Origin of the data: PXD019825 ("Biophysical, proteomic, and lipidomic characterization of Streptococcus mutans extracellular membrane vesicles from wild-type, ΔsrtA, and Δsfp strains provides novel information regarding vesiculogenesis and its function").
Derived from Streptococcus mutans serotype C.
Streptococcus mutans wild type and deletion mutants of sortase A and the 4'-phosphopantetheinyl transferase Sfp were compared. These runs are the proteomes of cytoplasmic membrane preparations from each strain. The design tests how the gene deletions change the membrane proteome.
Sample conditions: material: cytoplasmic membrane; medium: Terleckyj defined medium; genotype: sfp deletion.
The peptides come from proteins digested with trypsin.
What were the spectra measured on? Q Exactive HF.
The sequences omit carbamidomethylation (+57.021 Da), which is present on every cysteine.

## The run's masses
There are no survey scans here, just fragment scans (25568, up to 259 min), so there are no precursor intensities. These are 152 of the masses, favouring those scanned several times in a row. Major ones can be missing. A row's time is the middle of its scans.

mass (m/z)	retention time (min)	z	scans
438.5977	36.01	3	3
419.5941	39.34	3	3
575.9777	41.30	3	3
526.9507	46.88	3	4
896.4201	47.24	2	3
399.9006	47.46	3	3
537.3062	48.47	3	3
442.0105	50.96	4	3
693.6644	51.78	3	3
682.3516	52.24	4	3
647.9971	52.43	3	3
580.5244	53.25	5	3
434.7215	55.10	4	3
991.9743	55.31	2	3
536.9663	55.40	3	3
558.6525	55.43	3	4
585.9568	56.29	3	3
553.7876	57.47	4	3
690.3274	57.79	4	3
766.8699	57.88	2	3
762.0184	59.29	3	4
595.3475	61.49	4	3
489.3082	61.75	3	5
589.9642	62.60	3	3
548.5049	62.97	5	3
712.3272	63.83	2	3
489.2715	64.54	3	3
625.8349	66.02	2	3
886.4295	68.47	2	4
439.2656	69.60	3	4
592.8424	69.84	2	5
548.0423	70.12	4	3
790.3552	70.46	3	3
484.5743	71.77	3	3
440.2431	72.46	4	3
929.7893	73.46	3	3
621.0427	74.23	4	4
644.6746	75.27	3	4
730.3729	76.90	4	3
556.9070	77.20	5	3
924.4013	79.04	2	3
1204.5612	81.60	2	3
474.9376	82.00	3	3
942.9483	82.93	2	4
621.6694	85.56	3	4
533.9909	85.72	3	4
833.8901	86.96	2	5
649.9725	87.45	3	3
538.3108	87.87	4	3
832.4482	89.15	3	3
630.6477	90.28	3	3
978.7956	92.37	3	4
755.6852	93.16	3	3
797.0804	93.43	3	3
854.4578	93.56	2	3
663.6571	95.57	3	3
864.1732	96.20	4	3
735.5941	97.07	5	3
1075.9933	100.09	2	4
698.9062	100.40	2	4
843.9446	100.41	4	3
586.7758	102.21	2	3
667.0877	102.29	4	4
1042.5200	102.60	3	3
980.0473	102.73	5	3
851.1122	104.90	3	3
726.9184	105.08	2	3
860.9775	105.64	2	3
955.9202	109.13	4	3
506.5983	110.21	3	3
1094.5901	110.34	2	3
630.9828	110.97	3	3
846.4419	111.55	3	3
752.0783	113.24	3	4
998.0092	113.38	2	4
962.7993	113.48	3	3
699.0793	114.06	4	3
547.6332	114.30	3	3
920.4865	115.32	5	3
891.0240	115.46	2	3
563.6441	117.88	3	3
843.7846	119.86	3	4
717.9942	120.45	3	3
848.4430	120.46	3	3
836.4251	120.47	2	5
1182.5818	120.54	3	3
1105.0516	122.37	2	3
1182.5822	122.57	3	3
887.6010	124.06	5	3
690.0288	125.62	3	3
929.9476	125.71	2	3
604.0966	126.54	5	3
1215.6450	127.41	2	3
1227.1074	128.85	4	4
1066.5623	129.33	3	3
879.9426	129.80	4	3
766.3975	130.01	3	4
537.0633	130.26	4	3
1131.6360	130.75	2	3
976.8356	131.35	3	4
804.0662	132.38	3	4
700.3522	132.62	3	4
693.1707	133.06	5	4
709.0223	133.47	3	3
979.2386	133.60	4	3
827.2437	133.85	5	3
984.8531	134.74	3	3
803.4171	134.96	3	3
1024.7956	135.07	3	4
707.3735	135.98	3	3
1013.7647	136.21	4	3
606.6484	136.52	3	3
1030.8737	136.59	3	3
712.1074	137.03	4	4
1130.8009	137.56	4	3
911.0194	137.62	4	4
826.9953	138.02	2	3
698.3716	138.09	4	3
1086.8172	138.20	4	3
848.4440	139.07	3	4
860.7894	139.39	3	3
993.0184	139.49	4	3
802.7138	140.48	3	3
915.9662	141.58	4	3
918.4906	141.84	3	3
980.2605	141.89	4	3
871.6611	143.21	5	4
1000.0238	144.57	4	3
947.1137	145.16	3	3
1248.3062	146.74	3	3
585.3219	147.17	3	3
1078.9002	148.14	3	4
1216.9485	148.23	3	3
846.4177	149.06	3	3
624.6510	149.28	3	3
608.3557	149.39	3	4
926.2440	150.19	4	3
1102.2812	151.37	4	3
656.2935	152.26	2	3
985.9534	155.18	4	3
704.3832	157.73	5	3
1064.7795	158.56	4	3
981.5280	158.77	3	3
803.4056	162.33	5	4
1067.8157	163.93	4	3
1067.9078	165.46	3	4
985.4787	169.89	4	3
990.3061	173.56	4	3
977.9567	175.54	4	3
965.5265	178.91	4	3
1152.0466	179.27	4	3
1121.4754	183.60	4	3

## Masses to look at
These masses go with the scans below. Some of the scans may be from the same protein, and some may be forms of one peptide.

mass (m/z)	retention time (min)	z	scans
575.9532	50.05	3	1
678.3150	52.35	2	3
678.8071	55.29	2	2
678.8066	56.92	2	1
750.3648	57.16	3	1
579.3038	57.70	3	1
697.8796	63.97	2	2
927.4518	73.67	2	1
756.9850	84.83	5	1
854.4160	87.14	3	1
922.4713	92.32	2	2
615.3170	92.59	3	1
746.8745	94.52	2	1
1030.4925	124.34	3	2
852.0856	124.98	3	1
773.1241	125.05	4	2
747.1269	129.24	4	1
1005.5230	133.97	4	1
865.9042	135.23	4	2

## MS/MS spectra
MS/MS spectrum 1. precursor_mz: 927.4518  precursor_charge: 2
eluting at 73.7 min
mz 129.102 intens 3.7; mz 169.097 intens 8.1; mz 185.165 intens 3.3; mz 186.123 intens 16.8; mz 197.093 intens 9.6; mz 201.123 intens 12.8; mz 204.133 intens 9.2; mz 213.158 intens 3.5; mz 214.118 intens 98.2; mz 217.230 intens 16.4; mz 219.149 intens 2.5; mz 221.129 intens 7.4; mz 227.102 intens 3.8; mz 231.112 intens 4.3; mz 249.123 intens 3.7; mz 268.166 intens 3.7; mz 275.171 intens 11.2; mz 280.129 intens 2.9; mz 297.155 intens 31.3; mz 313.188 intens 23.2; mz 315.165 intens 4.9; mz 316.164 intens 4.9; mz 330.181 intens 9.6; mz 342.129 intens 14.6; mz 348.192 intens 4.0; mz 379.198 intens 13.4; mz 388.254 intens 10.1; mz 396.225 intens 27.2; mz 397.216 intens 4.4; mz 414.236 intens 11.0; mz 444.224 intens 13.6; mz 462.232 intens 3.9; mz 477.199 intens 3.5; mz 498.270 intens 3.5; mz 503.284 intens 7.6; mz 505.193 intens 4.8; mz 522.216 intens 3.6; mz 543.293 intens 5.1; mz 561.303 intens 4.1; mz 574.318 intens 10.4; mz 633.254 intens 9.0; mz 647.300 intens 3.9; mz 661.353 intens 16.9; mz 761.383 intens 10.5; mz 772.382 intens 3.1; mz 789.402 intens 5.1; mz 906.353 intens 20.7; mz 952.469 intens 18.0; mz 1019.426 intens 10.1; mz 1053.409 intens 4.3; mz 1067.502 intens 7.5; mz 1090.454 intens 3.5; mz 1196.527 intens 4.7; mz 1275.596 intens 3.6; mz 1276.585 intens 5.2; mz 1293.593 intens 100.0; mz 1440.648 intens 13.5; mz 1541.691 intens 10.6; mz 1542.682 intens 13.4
Sequence: VNVTFPEDYQSADLAGK
Confidence in the match: almost certain
Ion assignments: 204.133 [y2]; 275.171 [y3]; 388.254 [y4]; 503.284 [y5]; 574.318 [y6]; 661.353 [y7]; 789.402 [y8]; 952.469 [y9]; 1067.502 [y10]; 1196.527 [y11]; 1293.593 [y12]; 647.300 [y12 2+]; 1440.648 [y13]; 1541.691 [y14]; 214.118 [b2]; 313.188 [b3]; 414.236 [b4]; 561.303 [b5]; 129.102 [y1-H2O]; 772.382 [y8-NH3]; 1275.596 [y12-H2O]; 1276.585 [y12-NH3]; 197.093 [b2-NH3]; 396.225 [b4-H2O]; 397.216 [b4-NH3]; 543.293 [b5-H2O]; 186.123 [a2]; 201.123 [internal VT]; 221.129 [internal TF-CO]; 227.102 [internal PE]; 231.112 [internal TF-H2O]; 249.123 [internal TF]; 297.155 [internal NVT-H2O]; 315.165 [internal NVT]; 330.181 [internal VTF-H2O]; 342.129 [internal PED]; 348.192 [internal VTF]; 462.232 [internal NVTF]; 505.193 [internal PEDY]; 633.254 [internal PEDYQ]; 1542.682 [y14 isotope]

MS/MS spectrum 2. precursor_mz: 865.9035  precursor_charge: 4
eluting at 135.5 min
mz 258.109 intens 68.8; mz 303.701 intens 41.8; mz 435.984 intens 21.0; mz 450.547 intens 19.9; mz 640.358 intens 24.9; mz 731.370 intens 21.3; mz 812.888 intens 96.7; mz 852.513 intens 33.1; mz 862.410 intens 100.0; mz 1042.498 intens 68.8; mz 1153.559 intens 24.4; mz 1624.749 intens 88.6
Sequence: AEGFEATDEEIEKEISDLATEYKMEAEQVR
Confidence in the match: about even
Ion assignments: 731.370 [y6]; 862.410 [y7]; 1153.559 [y9]; 258.109 [b3]

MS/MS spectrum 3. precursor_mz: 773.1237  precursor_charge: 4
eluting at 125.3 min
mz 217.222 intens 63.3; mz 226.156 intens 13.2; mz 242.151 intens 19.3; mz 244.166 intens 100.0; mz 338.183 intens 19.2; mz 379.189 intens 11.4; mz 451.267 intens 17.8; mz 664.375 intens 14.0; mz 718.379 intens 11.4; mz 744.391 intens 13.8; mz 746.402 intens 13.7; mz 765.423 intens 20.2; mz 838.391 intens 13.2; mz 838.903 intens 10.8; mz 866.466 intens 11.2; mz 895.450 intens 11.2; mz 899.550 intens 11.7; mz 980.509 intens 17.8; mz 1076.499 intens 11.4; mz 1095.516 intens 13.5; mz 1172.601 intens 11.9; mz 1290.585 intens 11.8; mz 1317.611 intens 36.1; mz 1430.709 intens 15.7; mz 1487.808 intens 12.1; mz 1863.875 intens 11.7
Sequence: LQMDLLGHDFFIYTDANDNTTNVLYR
Confidence in the match: highly likely
Ion assignments: 338.183 [y2]; 451.267 [y3]; 664.375 [y5]; 765.423 [y6]; 866.466 [y7]; 980.509 [y8]; 242.151 [b2]; 1317.611 [b11]; 1430.709 [b12]; 838.903 [b14-H2O 2+]; 1863.875 [b16-NH3]

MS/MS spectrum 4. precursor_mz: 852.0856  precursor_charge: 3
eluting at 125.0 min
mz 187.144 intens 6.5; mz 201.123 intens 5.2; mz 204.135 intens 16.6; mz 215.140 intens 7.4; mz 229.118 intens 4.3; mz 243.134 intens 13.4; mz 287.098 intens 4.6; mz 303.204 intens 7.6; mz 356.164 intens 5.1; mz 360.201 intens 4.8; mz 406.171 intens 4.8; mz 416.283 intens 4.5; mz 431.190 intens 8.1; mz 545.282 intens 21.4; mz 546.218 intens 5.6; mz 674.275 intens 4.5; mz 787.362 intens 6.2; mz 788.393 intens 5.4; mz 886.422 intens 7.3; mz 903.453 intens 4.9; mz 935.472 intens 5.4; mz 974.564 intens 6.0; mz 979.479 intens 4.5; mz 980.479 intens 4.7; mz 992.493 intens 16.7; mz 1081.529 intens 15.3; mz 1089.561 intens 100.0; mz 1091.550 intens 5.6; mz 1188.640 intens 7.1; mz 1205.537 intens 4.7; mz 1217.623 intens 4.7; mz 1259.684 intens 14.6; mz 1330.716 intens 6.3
Sequence: GDNFSLELGSGQFIPGFEDQLVGK
Confidence in the match: highly likely
Ion assignments: 204.135 [y2]; 303.204 [y3]; 416.283 [y4]; 935.472 [y8]; 992.493 [y9]; 1089.561 [y10]; 545.282 [y10 2+]; 287.098 [b3]; 1205.537 [b12]; 201.123 [internal SL]; 215.140 [internal LE-CO]; 243.134 [internal LE]; 431.190 [internal PGFE]; 546.218 [internal PGFED]; 674.275 [internal PGFEDQ]

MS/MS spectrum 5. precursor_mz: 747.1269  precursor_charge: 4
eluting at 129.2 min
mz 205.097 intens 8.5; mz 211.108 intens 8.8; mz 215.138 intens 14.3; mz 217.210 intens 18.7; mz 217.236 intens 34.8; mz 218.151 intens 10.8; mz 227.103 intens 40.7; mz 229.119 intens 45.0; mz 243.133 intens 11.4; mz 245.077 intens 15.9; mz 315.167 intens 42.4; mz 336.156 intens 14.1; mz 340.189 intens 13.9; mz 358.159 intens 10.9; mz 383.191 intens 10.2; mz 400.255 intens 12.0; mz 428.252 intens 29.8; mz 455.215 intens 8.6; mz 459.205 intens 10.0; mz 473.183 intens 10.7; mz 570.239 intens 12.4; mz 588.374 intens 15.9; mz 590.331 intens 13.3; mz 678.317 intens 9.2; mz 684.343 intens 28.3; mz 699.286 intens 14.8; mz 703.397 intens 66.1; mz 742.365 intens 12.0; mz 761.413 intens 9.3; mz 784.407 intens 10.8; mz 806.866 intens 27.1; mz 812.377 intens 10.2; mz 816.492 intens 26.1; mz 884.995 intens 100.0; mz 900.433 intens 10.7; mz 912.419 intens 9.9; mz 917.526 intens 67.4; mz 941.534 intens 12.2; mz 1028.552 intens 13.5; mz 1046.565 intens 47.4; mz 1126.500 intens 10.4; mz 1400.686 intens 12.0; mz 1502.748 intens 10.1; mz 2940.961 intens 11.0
Sequence: EVPELDDELAKDIDEEVETLDELKAK
Confidence in the match: highly likely
Ion assignments: 218.151 [y2]; 588.374 [y5]; 703.397 [y6]; 816.492 [y7]; 917.526 [y8]; 1046.565 [y9]; 229.119 [b2]; 455.215 [b4]; 1028.552 [y9-H2O]; 211.108 [b2-H2O]; 912.419 [b16-NH3 2+]; 315.167 [internal AKD]; 340.189 [internal PEL]; 358.159 [internal ELD]; 428.252 [internal LAKD]; 570.239 [internal PELDD]; 699.286 [internal PELDDE]

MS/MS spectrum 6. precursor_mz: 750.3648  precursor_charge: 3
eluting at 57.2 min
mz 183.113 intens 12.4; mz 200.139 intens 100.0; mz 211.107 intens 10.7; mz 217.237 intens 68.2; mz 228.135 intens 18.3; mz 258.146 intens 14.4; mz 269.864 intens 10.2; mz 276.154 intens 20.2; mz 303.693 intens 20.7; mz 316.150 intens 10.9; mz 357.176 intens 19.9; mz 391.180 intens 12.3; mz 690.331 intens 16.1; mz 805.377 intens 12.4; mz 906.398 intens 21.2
Sequence: NLEVSVEESKEVTDAEVDEK
Confidence in the match: highly likely
Ion assignments: 276.154 [y2]; 391.180 [y3]; 690.331 [y6]; 906.398 [y8]; 228.135 [b2]; 357.176 [b3]; 258.146 [y2-H2O]; 211.107 [b2-NH3]; 200.139 [a2]; 316.150 [internal EVS]

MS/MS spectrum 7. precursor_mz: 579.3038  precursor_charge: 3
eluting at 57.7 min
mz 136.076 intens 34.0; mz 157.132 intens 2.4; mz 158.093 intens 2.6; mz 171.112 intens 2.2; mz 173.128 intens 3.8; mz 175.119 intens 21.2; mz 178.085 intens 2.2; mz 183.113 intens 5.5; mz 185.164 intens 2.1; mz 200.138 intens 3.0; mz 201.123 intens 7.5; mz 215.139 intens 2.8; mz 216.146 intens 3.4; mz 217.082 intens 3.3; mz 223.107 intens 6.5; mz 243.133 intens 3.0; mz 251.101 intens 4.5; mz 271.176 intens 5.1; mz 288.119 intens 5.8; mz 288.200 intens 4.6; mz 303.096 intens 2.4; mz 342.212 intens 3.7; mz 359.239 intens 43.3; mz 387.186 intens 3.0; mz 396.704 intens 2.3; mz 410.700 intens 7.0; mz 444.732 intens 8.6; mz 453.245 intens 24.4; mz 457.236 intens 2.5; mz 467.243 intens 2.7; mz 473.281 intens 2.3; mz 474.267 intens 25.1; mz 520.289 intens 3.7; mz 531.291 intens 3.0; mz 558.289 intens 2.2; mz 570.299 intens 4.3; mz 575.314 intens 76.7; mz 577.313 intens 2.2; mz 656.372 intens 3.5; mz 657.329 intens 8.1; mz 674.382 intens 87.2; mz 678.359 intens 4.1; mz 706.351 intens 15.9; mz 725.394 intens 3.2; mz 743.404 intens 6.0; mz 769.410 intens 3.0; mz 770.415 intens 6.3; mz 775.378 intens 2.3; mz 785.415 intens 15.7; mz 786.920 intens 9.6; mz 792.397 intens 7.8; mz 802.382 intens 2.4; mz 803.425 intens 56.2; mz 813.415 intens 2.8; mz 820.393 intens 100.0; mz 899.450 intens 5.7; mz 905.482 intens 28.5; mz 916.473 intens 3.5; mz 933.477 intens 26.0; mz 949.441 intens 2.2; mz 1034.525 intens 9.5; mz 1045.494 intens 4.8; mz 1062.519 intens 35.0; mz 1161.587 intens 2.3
Sequence: YSIRGENIEVTDAIR
Confidence in the match: almost certain
Ion assignments: 175.119 [y1]; 288.200 [y2]; 359.239 [y3]; 474.267 [y4]; 575.314 [y5]; 674.382 [y6]; 803.425 [y7]; 743.404 [y13 2+]; 786.920 [y14 2+]; 251.101 [b2]; 520.289 [b4]; 577.313 [b5]; 706.351 [b6]; 820.393 [b7]; 410.700 [b7 2+]; 933.477 [b8]; 467.243 [b8 2+]; 1062.519 [b9]; 1161.587 [b10]; 158.093 [y1-NH3]; 271.176 [y2-NH3]; 342.212 [y3-NH3]; 457.236 [y4-NH3]; 558.289 [y5-NH3]; 656.372 [y6-H2O]; 785.415 [y7-H2O]; 802.382 [b7-H2O]; 1045.494 [b9-NH3]; 223.107 [a2]; 678.359 [a6]; 792.397 [a7]; 905.482 [a8]; 1034.525 [a9]; 173.128 [internal SI-CO]; 183.113 [internal SI-H2O]; 201.123 [internal SI]; 215.139 [internal IE-CO]; 217.082 [internal TD]; 243.133 [internal IE]; 288.119 [internal TDA]; 387.186 [internal VTDA]; 136.076 [Imm-Y]

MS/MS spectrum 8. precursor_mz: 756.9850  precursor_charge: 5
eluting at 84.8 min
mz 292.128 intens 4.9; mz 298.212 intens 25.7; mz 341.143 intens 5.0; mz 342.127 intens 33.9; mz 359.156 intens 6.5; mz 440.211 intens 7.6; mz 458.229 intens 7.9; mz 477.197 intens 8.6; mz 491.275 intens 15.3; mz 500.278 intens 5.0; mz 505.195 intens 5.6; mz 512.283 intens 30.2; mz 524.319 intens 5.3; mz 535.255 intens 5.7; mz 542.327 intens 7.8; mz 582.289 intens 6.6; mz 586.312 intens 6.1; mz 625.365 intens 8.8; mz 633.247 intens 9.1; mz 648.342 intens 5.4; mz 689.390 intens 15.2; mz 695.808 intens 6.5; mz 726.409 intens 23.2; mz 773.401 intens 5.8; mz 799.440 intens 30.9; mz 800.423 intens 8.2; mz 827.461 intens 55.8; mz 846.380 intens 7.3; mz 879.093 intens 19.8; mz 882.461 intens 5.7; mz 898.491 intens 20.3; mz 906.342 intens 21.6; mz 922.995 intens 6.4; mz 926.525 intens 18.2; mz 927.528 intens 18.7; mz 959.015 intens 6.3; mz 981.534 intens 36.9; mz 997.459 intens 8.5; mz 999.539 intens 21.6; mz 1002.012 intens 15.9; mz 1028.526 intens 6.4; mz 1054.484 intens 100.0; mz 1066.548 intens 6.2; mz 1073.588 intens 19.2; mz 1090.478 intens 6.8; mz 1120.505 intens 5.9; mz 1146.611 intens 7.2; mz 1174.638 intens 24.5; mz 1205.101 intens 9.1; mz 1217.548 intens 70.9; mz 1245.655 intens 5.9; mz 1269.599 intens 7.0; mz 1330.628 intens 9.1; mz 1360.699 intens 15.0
Sequence: AGETVKVNVTFPEDYQSADLAGKDATFVTTIHEVK
Confidence in the match: almost certain
Ion assignments: 512.283 [y4]; 625.365 [y5]; 726.409 [y6]; 827.461 [y7]; 926.525 [y8]; 1073.588 [y9]; 1174.638 [y10]; 1245.655 [y11]; 1360.699 [y12]; 773.401 [y14 2+]; 922.995 [y17 2+]; 1002.012 [y19 2+]; 1205.101 [y22 2+]; 1269.599 [y23 2+]; 879.093 [y24 3+]; 359.156 [b4]; 458.229 [b5]; 586.312 [b6]; 799.440 [b8]; 898.491 [b9]; 999.539 [b10]; 500.278 [b10 2+]; 1146.611 [b11]; 800.423 [y15-NH3 2+]; 341.143 [b4-H2O]; 440.211 [b5-H2O]; 981.534 [b10-H2O]; 491.275 [b10-H2O 2+]; 292.128 [internal YQ]; 342.127 [internal PED]; 633.247 [internal PEDYQ]; 927.528 [y8 isotope]
Further peaks fit a co-eluting peptide: LALYGADYLMQEK, charge 2, m/z 757.88; its peaks: 298.212 [b3]; 535.255 [y4]; 997.459 [y8]; 1054.484 [y9]; 1217.548 [y10]; 1330.628 [y11]

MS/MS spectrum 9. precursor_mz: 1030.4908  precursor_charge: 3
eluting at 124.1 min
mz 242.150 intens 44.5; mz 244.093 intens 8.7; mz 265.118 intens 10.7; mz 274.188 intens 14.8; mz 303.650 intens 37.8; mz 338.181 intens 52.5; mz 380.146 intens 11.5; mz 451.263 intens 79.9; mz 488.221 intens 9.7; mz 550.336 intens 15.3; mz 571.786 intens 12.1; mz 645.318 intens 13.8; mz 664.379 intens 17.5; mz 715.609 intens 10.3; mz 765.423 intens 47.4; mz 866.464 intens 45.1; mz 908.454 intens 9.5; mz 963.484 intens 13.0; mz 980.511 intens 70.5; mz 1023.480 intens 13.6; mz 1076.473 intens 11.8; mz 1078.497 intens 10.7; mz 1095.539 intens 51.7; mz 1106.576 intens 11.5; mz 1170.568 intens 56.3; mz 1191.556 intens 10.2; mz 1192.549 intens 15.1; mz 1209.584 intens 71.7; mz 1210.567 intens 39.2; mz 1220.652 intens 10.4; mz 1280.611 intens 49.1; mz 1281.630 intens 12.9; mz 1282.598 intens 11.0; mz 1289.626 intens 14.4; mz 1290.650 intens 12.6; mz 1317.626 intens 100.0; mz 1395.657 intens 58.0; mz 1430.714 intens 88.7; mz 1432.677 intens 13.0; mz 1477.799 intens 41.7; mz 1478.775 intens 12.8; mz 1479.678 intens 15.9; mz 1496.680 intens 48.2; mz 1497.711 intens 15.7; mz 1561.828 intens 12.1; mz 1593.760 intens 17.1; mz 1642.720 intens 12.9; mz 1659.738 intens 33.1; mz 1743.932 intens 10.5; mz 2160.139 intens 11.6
The same neutral mass as scan 3, in a different charge state. Recurring here: that scan's b11, b12, y2, y3, y5, y6, y7 and y8.
Sequence: LQMDLLGHDFFIYTDANDNTTNVLYR
Confidence in the match: almost certain
Ion assignments: 338.181 [y2]; 451.263 [y3]; 550.336 [y4]; 664.379 [y5]; 765.423 [y6]; 866.464 [y7]; 980.511 [y8]; 1095.539 [y9]; 1209.584 [y10]; 1280.611 [y11]; 1395.657 [y12]; 1496.680 [y13]; 1659.738 [y14]; 242.150 [b2]; 488.221 [b4]; 908.454 [b8]; 1023.480 [b9]; 1170.568 [b10]; 1317.626 [b11]; 1430.714 [b12]; 1593.760 [b13]; 963.484 [y8-NH3]; 1078.497 [y9-NH3]; 1191.556 [y10-H2O]; 1192.549 [y10-NH3]; 1479.678 [y13-NH3]; 1642.720 [y14-NH3]; 1289.626 [a11]; 265.118 [internal YT]; 380.146 [internal YTD]

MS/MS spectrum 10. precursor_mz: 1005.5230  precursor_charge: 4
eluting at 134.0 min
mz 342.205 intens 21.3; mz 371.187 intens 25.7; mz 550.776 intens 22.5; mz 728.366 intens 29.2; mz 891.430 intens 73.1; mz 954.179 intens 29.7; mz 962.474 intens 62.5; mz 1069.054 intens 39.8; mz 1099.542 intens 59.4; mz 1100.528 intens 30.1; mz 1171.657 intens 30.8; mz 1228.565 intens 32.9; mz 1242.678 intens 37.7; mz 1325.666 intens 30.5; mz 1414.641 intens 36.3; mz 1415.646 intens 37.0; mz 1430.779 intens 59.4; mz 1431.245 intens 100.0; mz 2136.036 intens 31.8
Sequence: LEVTSTANQDTPISQGLKPILALDVWEHAYYLNYR
Confidence in the match: about even
Ion assignments: 728.366 [y5]; 891.430 [y6]; 962.474 [y7]; 1099.542 [y8]; 1228.565 [y9]; 1414.641 [y10]; 342.205 [b3]; 1415.646 [y10 isotope]

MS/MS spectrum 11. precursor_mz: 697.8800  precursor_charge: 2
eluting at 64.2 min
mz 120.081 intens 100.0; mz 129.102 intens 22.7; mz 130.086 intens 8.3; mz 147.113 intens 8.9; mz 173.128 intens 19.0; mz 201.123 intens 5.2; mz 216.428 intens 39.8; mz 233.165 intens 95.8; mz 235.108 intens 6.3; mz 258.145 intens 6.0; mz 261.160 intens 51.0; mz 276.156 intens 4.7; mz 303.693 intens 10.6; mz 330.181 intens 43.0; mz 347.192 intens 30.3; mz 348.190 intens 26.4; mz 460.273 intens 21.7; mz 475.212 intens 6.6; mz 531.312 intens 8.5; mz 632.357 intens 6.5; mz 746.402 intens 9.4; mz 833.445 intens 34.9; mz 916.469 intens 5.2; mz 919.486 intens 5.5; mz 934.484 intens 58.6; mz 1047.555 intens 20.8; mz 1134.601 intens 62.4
Sequence: LFSLTSNTAIAEK
Confidence in the match: almost certain
Ion assignments: 147.113 [y1]; 276.156 [y2]; 347.192 [y3]; 460.273 [y4]; 531.312 [y5]; 632.357 [y6]; 746.402 [y7]; 833.445 [y8]; 934.484 [y9]; 1047.555 [y10]; 1134.601 [y11]; 261.160 [b2]; 348.190 [b3]; 129.102 [y1-H2O]; 130.086 [y1-NH3]; 258.145 [y2-H2O]; 916.469 [y9-H2O]; 330.181 [b3-H2O]; 233.165 [a2]; 173.128 [internal SL-CO]; 201.123 [internal SL]; 235.108 [internal FS]; 120.081 [Imm-F]

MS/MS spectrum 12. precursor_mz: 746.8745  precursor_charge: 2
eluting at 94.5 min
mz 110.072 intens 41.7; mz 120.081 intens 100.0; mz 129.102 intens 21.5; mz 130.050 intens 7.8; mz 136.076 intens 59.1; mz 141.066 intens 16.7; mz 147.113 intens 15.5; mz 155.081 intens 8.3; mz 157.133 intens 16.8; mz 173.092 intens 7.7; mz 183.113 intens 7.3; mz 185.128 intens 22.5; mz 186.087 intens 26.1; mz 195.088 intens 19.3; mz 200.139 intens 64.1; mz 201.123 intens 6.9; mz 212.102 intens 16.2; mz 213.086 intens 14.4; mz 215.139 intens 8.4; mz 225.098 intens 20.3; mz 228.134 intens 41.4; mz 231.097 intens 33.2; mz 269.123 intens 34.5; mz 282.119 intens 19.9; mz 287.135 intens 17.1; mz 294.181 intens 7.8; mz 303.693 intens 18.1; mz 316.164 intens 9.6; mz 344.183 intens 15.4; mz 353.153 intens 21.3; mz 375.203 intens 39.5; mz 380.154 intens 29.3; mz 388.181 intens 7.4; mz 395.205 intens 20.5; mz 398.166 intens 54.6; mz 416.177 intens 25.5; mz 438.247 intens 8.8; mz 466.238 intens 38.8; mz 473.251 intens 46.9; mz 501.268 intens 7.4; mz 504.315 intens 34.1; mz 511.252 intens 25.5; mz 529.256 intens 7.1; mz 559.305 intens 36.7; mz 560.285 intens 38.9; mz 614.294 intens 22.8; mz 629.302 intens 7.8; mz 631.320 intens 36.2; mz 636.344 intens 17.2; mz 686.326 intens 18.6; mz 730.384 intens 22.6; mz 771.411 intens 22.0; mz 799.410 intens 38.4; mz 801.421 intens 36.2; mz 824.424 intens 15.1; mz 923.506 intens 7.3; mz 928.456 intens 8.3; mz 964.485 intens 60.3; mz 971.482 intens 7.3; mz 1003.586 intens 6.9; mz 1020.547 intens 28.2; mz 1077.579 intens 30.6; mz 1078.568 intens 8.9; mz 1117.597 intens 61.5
Sequence: GGATEIYAVASHGLF
Confidence in the match: almost certain
Ion assignments: 473.251 [y4]; 560.285 [y5]; 631.320 [y6]; 730.384 [y7]; 801.421 [y8]; 964.485 [y9]; 1077.579 [y10]; 186.087 [b3]; 287.135 [b4]; 416.177 [b5]; 529.256 [b6]; 269.123 [b4-H2O]; 398.166 [b5-H2O]; 511.252 [b6-H2O]; 388.181 [a5]; 501.268 [a6]; 155.081 [internal AT-H2O]; 173.092 [internal AT]; 195.088 [internal HG]; 213.086 [internal TE-H2O]; 225.098 [internal SH]; 231.097 [internal TE]; 282.119 [internal SHG]; 344.183 [internal TEI]; 395.205 [internal VASH]; 110.072 [Imm-H]; 120.081 [Imm-F]; 136.076 [Imm-Y]

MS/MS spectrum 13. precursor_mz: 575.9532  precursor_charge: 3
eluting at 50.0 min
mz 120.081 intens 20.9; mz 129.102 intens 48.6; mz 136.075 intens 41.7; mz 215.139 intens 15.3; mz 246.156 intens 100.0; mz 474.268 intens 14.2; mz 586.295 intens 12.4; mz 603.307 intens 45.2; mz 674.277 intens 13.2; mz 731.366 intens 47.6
Sequence: IEKYFNAEQELDAR
Confidence in the match: highly likely
Ion assignments: 246.156 [y2]; 474.268 [y4]; 603.307 [y5]; 731.366 [y6]; 215.139 [a2]; 120.081 [Imm-F]; 136.075 [Imm-Y]

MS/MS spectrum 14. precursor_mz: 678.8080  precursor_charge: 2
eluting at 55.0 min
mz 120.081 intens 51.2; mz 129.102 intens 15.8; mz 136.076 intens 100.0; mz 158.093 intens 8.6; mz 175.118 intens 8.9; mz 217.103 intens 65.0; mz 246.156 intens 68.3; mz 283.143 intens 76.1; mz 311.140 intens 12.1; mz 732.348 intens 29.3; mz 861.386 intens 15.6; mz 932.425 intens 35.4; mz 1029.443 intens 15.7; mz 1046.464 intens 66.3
Sequence: YFNAEQ[+0.9840]ELDAR
Confidence in the match: highly likely
Ion assignments: 175.118 [y1]; 246.156 [y2]; 732.348 [y6]; 861.386 [y7]; 932.425 [y8]; 1046.464 [y9]; 311.140 [b2]; 158.093 [y1-NH3]; 1029.443 [y9-NH3]; 283.143 [a2]; 120.081 [Imm-F]; 136.076 [Imm-Y]

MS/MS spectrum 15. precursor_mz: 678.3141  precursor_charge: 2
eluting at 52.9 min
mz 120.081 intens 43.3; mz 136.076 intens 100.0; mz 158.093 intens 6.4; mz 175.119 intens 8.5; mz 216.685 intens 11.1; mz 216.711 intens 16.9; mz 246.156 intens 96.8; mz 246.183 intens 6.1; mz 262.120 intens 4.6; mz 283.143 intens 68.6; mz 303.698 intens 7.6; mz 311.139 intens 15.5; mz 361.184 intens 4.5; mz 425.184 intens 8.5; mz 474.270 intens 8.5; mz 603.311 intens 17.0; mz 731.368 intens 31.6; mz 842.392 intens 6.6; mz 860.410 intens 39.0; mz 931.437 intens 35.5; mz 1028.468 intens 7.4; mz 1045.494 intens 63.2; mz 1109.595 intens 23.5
Relative to scan 14, this peptide measures about 0.99 Da lighter. Shared peaks include that scan's b2, y1 and y2. Shifted by that mass: that scan's y6 to 731.368, y7 to 860.410, y8 to 931.437, y9 to 1045.494.
Sequence: YFNAEQELDAR
Confidence in the match: almost certain
Ion assignments: 175.119 [y1]; 246.156 [y2]; 361.184 [y3]; 474.270 [y4]; 603.311 [y5]; 731.368 [y6]; 860.410 [y7]; 931.437 [y8]; 1045.494 [y9]; 311.139 [b2]; 425.184 [b3]; 158.093 [y1-NH3]; 842.392 [y7-H2O]; 1028.468 [y9-NH3]; 283.143 [a2]; 262.120 [internal FN]; 120.081 [Imm-F]; 136.076 [Imm-Y]

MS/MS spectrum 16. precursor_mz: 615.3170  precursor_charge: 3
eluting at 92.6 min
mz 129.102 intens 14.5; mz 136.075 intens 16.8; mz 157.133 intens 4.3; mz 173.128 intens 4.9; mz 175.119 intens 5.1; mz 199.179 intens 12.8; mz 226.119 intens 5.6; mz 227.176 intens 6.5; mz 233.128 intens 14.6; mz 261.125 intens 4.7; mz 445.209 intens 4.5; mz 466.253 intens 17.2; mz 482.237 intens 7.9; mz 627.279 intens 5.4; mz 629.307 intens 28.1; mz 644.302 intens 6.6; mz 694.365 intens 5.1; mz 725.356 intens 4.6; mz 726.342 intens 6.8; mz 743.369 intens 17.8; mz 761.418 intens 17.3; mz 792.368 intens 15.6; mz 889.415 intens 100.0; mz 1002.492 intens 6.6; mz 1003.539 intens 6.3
Sequence: ASANSVNVVIPYFGYSR
Confidence in the match: almost certain
Ion assignments: 175.119 [y1]; 482.237 [y4]; 629.307 [y5]; 792.368 [y6]; 889.415 [y7]; 445.209 [y7 2+]; 1002.492 [y8]; 644.302 [b7]; 743.369 [b8]; 627.279 [b7-NH3]; 725.356 [b8-H2O]; 726.342 [b8-NH3]; 233.128 [internal PY-CO]; 261.125 [internal PY]; 136.075 [Imm-Y]

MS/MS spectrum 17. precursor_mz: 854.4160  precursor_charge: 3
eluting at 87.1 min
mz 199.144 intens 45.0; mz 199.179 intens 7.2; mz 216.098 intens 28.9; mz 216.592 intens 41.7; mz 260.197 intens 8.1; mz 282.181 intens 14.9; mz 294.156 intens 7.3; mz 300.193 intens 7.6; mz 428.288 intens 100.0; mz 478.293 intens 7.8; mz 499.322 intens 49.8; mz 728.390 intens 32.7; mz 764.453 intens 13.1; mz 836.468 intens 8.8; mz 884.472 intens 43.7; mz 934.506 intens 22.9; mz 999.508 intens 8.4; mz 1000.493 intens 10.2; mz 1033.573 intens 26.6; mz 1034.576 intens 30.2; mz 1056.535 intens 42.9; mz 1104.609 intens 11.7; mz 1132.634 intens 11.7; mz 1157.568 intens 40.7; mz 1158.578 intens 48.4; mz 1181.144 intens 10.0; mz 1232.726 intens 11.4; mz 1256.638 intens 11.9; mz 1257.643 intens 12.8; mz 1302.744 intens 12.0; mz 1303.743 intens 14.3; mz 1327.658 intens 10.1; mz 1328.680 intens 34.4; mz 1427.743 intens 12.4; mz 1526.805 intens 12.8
Sequence: KPAAHVFTAEFEAEEM[+15.9949]EEAPAIK
Confidence in the match: about even
Ion assignments: 260.197 [y2]; 428.288 [y4]; 499.322 [y5]; 1328.680 [b12]; 282.181 [internal PAI]

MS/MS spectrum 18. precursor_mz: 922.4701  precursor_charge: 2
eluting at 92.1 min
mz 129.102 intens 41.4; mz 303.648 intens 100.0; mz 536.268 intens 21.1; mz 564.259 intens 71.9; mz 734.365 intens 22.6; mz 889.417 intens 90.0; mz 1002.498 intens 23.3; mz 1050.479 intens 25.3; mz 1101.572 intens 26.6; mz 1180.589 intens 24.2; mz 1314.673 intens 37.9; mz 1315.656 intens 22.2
Sequence: ASANSVNVVIPYFGYSR
Confidence in the match: highly likely
Ion assignments: 889.417 [y7]; 1002.498 [y8]; 1101.572 [y9]; 1314.673 [y11]

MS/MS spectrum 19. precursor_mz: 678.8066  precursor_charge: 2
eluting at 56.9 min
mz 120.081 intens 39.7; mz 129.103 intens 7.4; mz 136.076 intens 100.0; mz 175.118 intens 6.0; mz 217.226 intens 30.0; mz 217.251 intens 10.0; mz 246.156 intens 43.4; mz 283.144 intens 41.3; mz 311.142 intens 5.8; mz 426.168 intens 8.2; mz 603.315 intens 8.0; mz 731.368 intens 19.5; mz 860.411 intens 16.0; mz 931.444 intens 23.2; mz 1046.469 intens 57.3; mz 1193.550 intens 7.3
The same precursor as scan 14, but 2 min later. A modification may sit on another residue here, which would move the fragments between the two sites. The peaks in common include that scan's b2, y1, y2 and y9.
Sequence: YFN[+0.9840]AEQELDAR
Confidence in the match: almost certain
Ion assignments: 175.118 [y1]; 246.156 [y2]; 603.315 [y5]; 731.368 [y6]; 860.411 [y7]; 931.444 [y8]; 1046.469 [y9]; 1193.550 [y10]; 311.142 [b2]; 426.168 [b3]; 283.144 [a2]; 120.081 [Imm-F]; 136.076 [Imm-Y]

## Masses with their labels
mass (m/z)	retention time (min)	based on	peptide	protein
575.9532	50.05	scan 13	IEKYFNAEQELDAR	raiA
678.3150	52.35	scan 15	YFNAEQELDAR	raiA
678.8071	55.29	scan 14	YFNAEQ[+0.9840]ELDAR	raiA
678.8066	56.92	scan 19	YFN[+0.9840]AEQELDAR	raiA
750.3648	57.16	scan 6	NLEVSVEESKEVTDAEVDEK	tig
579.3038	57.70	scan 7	YSIRGENIEVTDAIR	raiA
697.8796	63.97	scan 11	LFSLTSNTAIAEK	prs2
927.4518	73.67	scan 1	VNVTFPEDYQSADLAGK	tig
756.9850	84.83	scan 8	AGETVKVNVTFPEDYQSADLAGKDATFVTTIHEVK	tig
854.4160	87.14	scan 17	KPAAHVFTAEFEAEEM[+15.9949]EEAPAIK (uncertain)	raiA, if the peptide is right
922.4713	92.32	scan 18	ASANSVNVVIPYFGYSR	prs2
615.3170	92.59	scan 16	ASANSVNVVIPYFGYSR	prs2
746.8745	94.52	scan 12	GGATEIYAVASHGLF	prs2
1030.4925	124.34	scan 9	LQMDLLGHDFFIYTDANDNTTNVLYR	raiA
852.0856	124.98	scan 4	GDNFSLELGSGQFIPGFEDQLVGK	tig
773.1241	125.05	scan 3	LQMDLLGHDFFIYTDANDNTTNVLYR	raiA
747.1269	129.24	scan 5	EVPELDDELAKDIDEEVETLDELKAK	tig
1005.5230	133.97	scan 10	LEVTSTANQDTPISQGLKPILALDVWEHAYYLNYR (uncertain)	sodA, if the peptide is right
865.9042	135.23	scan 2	AEGFEATDEEIEKEISDLATEYKMEAEQVR (uncertain)	tig, if the peptide is right

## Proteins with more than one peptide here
- Scans 1, 4, 5, 6 and 8: 5 peptides of Trigger factor (tig, Q8CWZ6). These scans cover residues 123-142, 184-207, 209-243 and 246-271 of its 427 residues. Scan 2 may belong here too.
- Scans 3, 7, 9, 13, 14, 15 and 19: 4 peptides of Ribosome hibernation promoting factor (raiA, A0AAX1K1E3). These scans cover residues 4-18, 28-41 and 145-170 of its 182 residues. Scan 17 may belong here too.
- Scans 11, 12, 16 and 18: 3 peptides of Putative ribose-phosphate pyrophosphokinase 2 (prs2, Q8DU94). These scans cover residues 12-24, 86-102 and 245-259 of its 326 residues.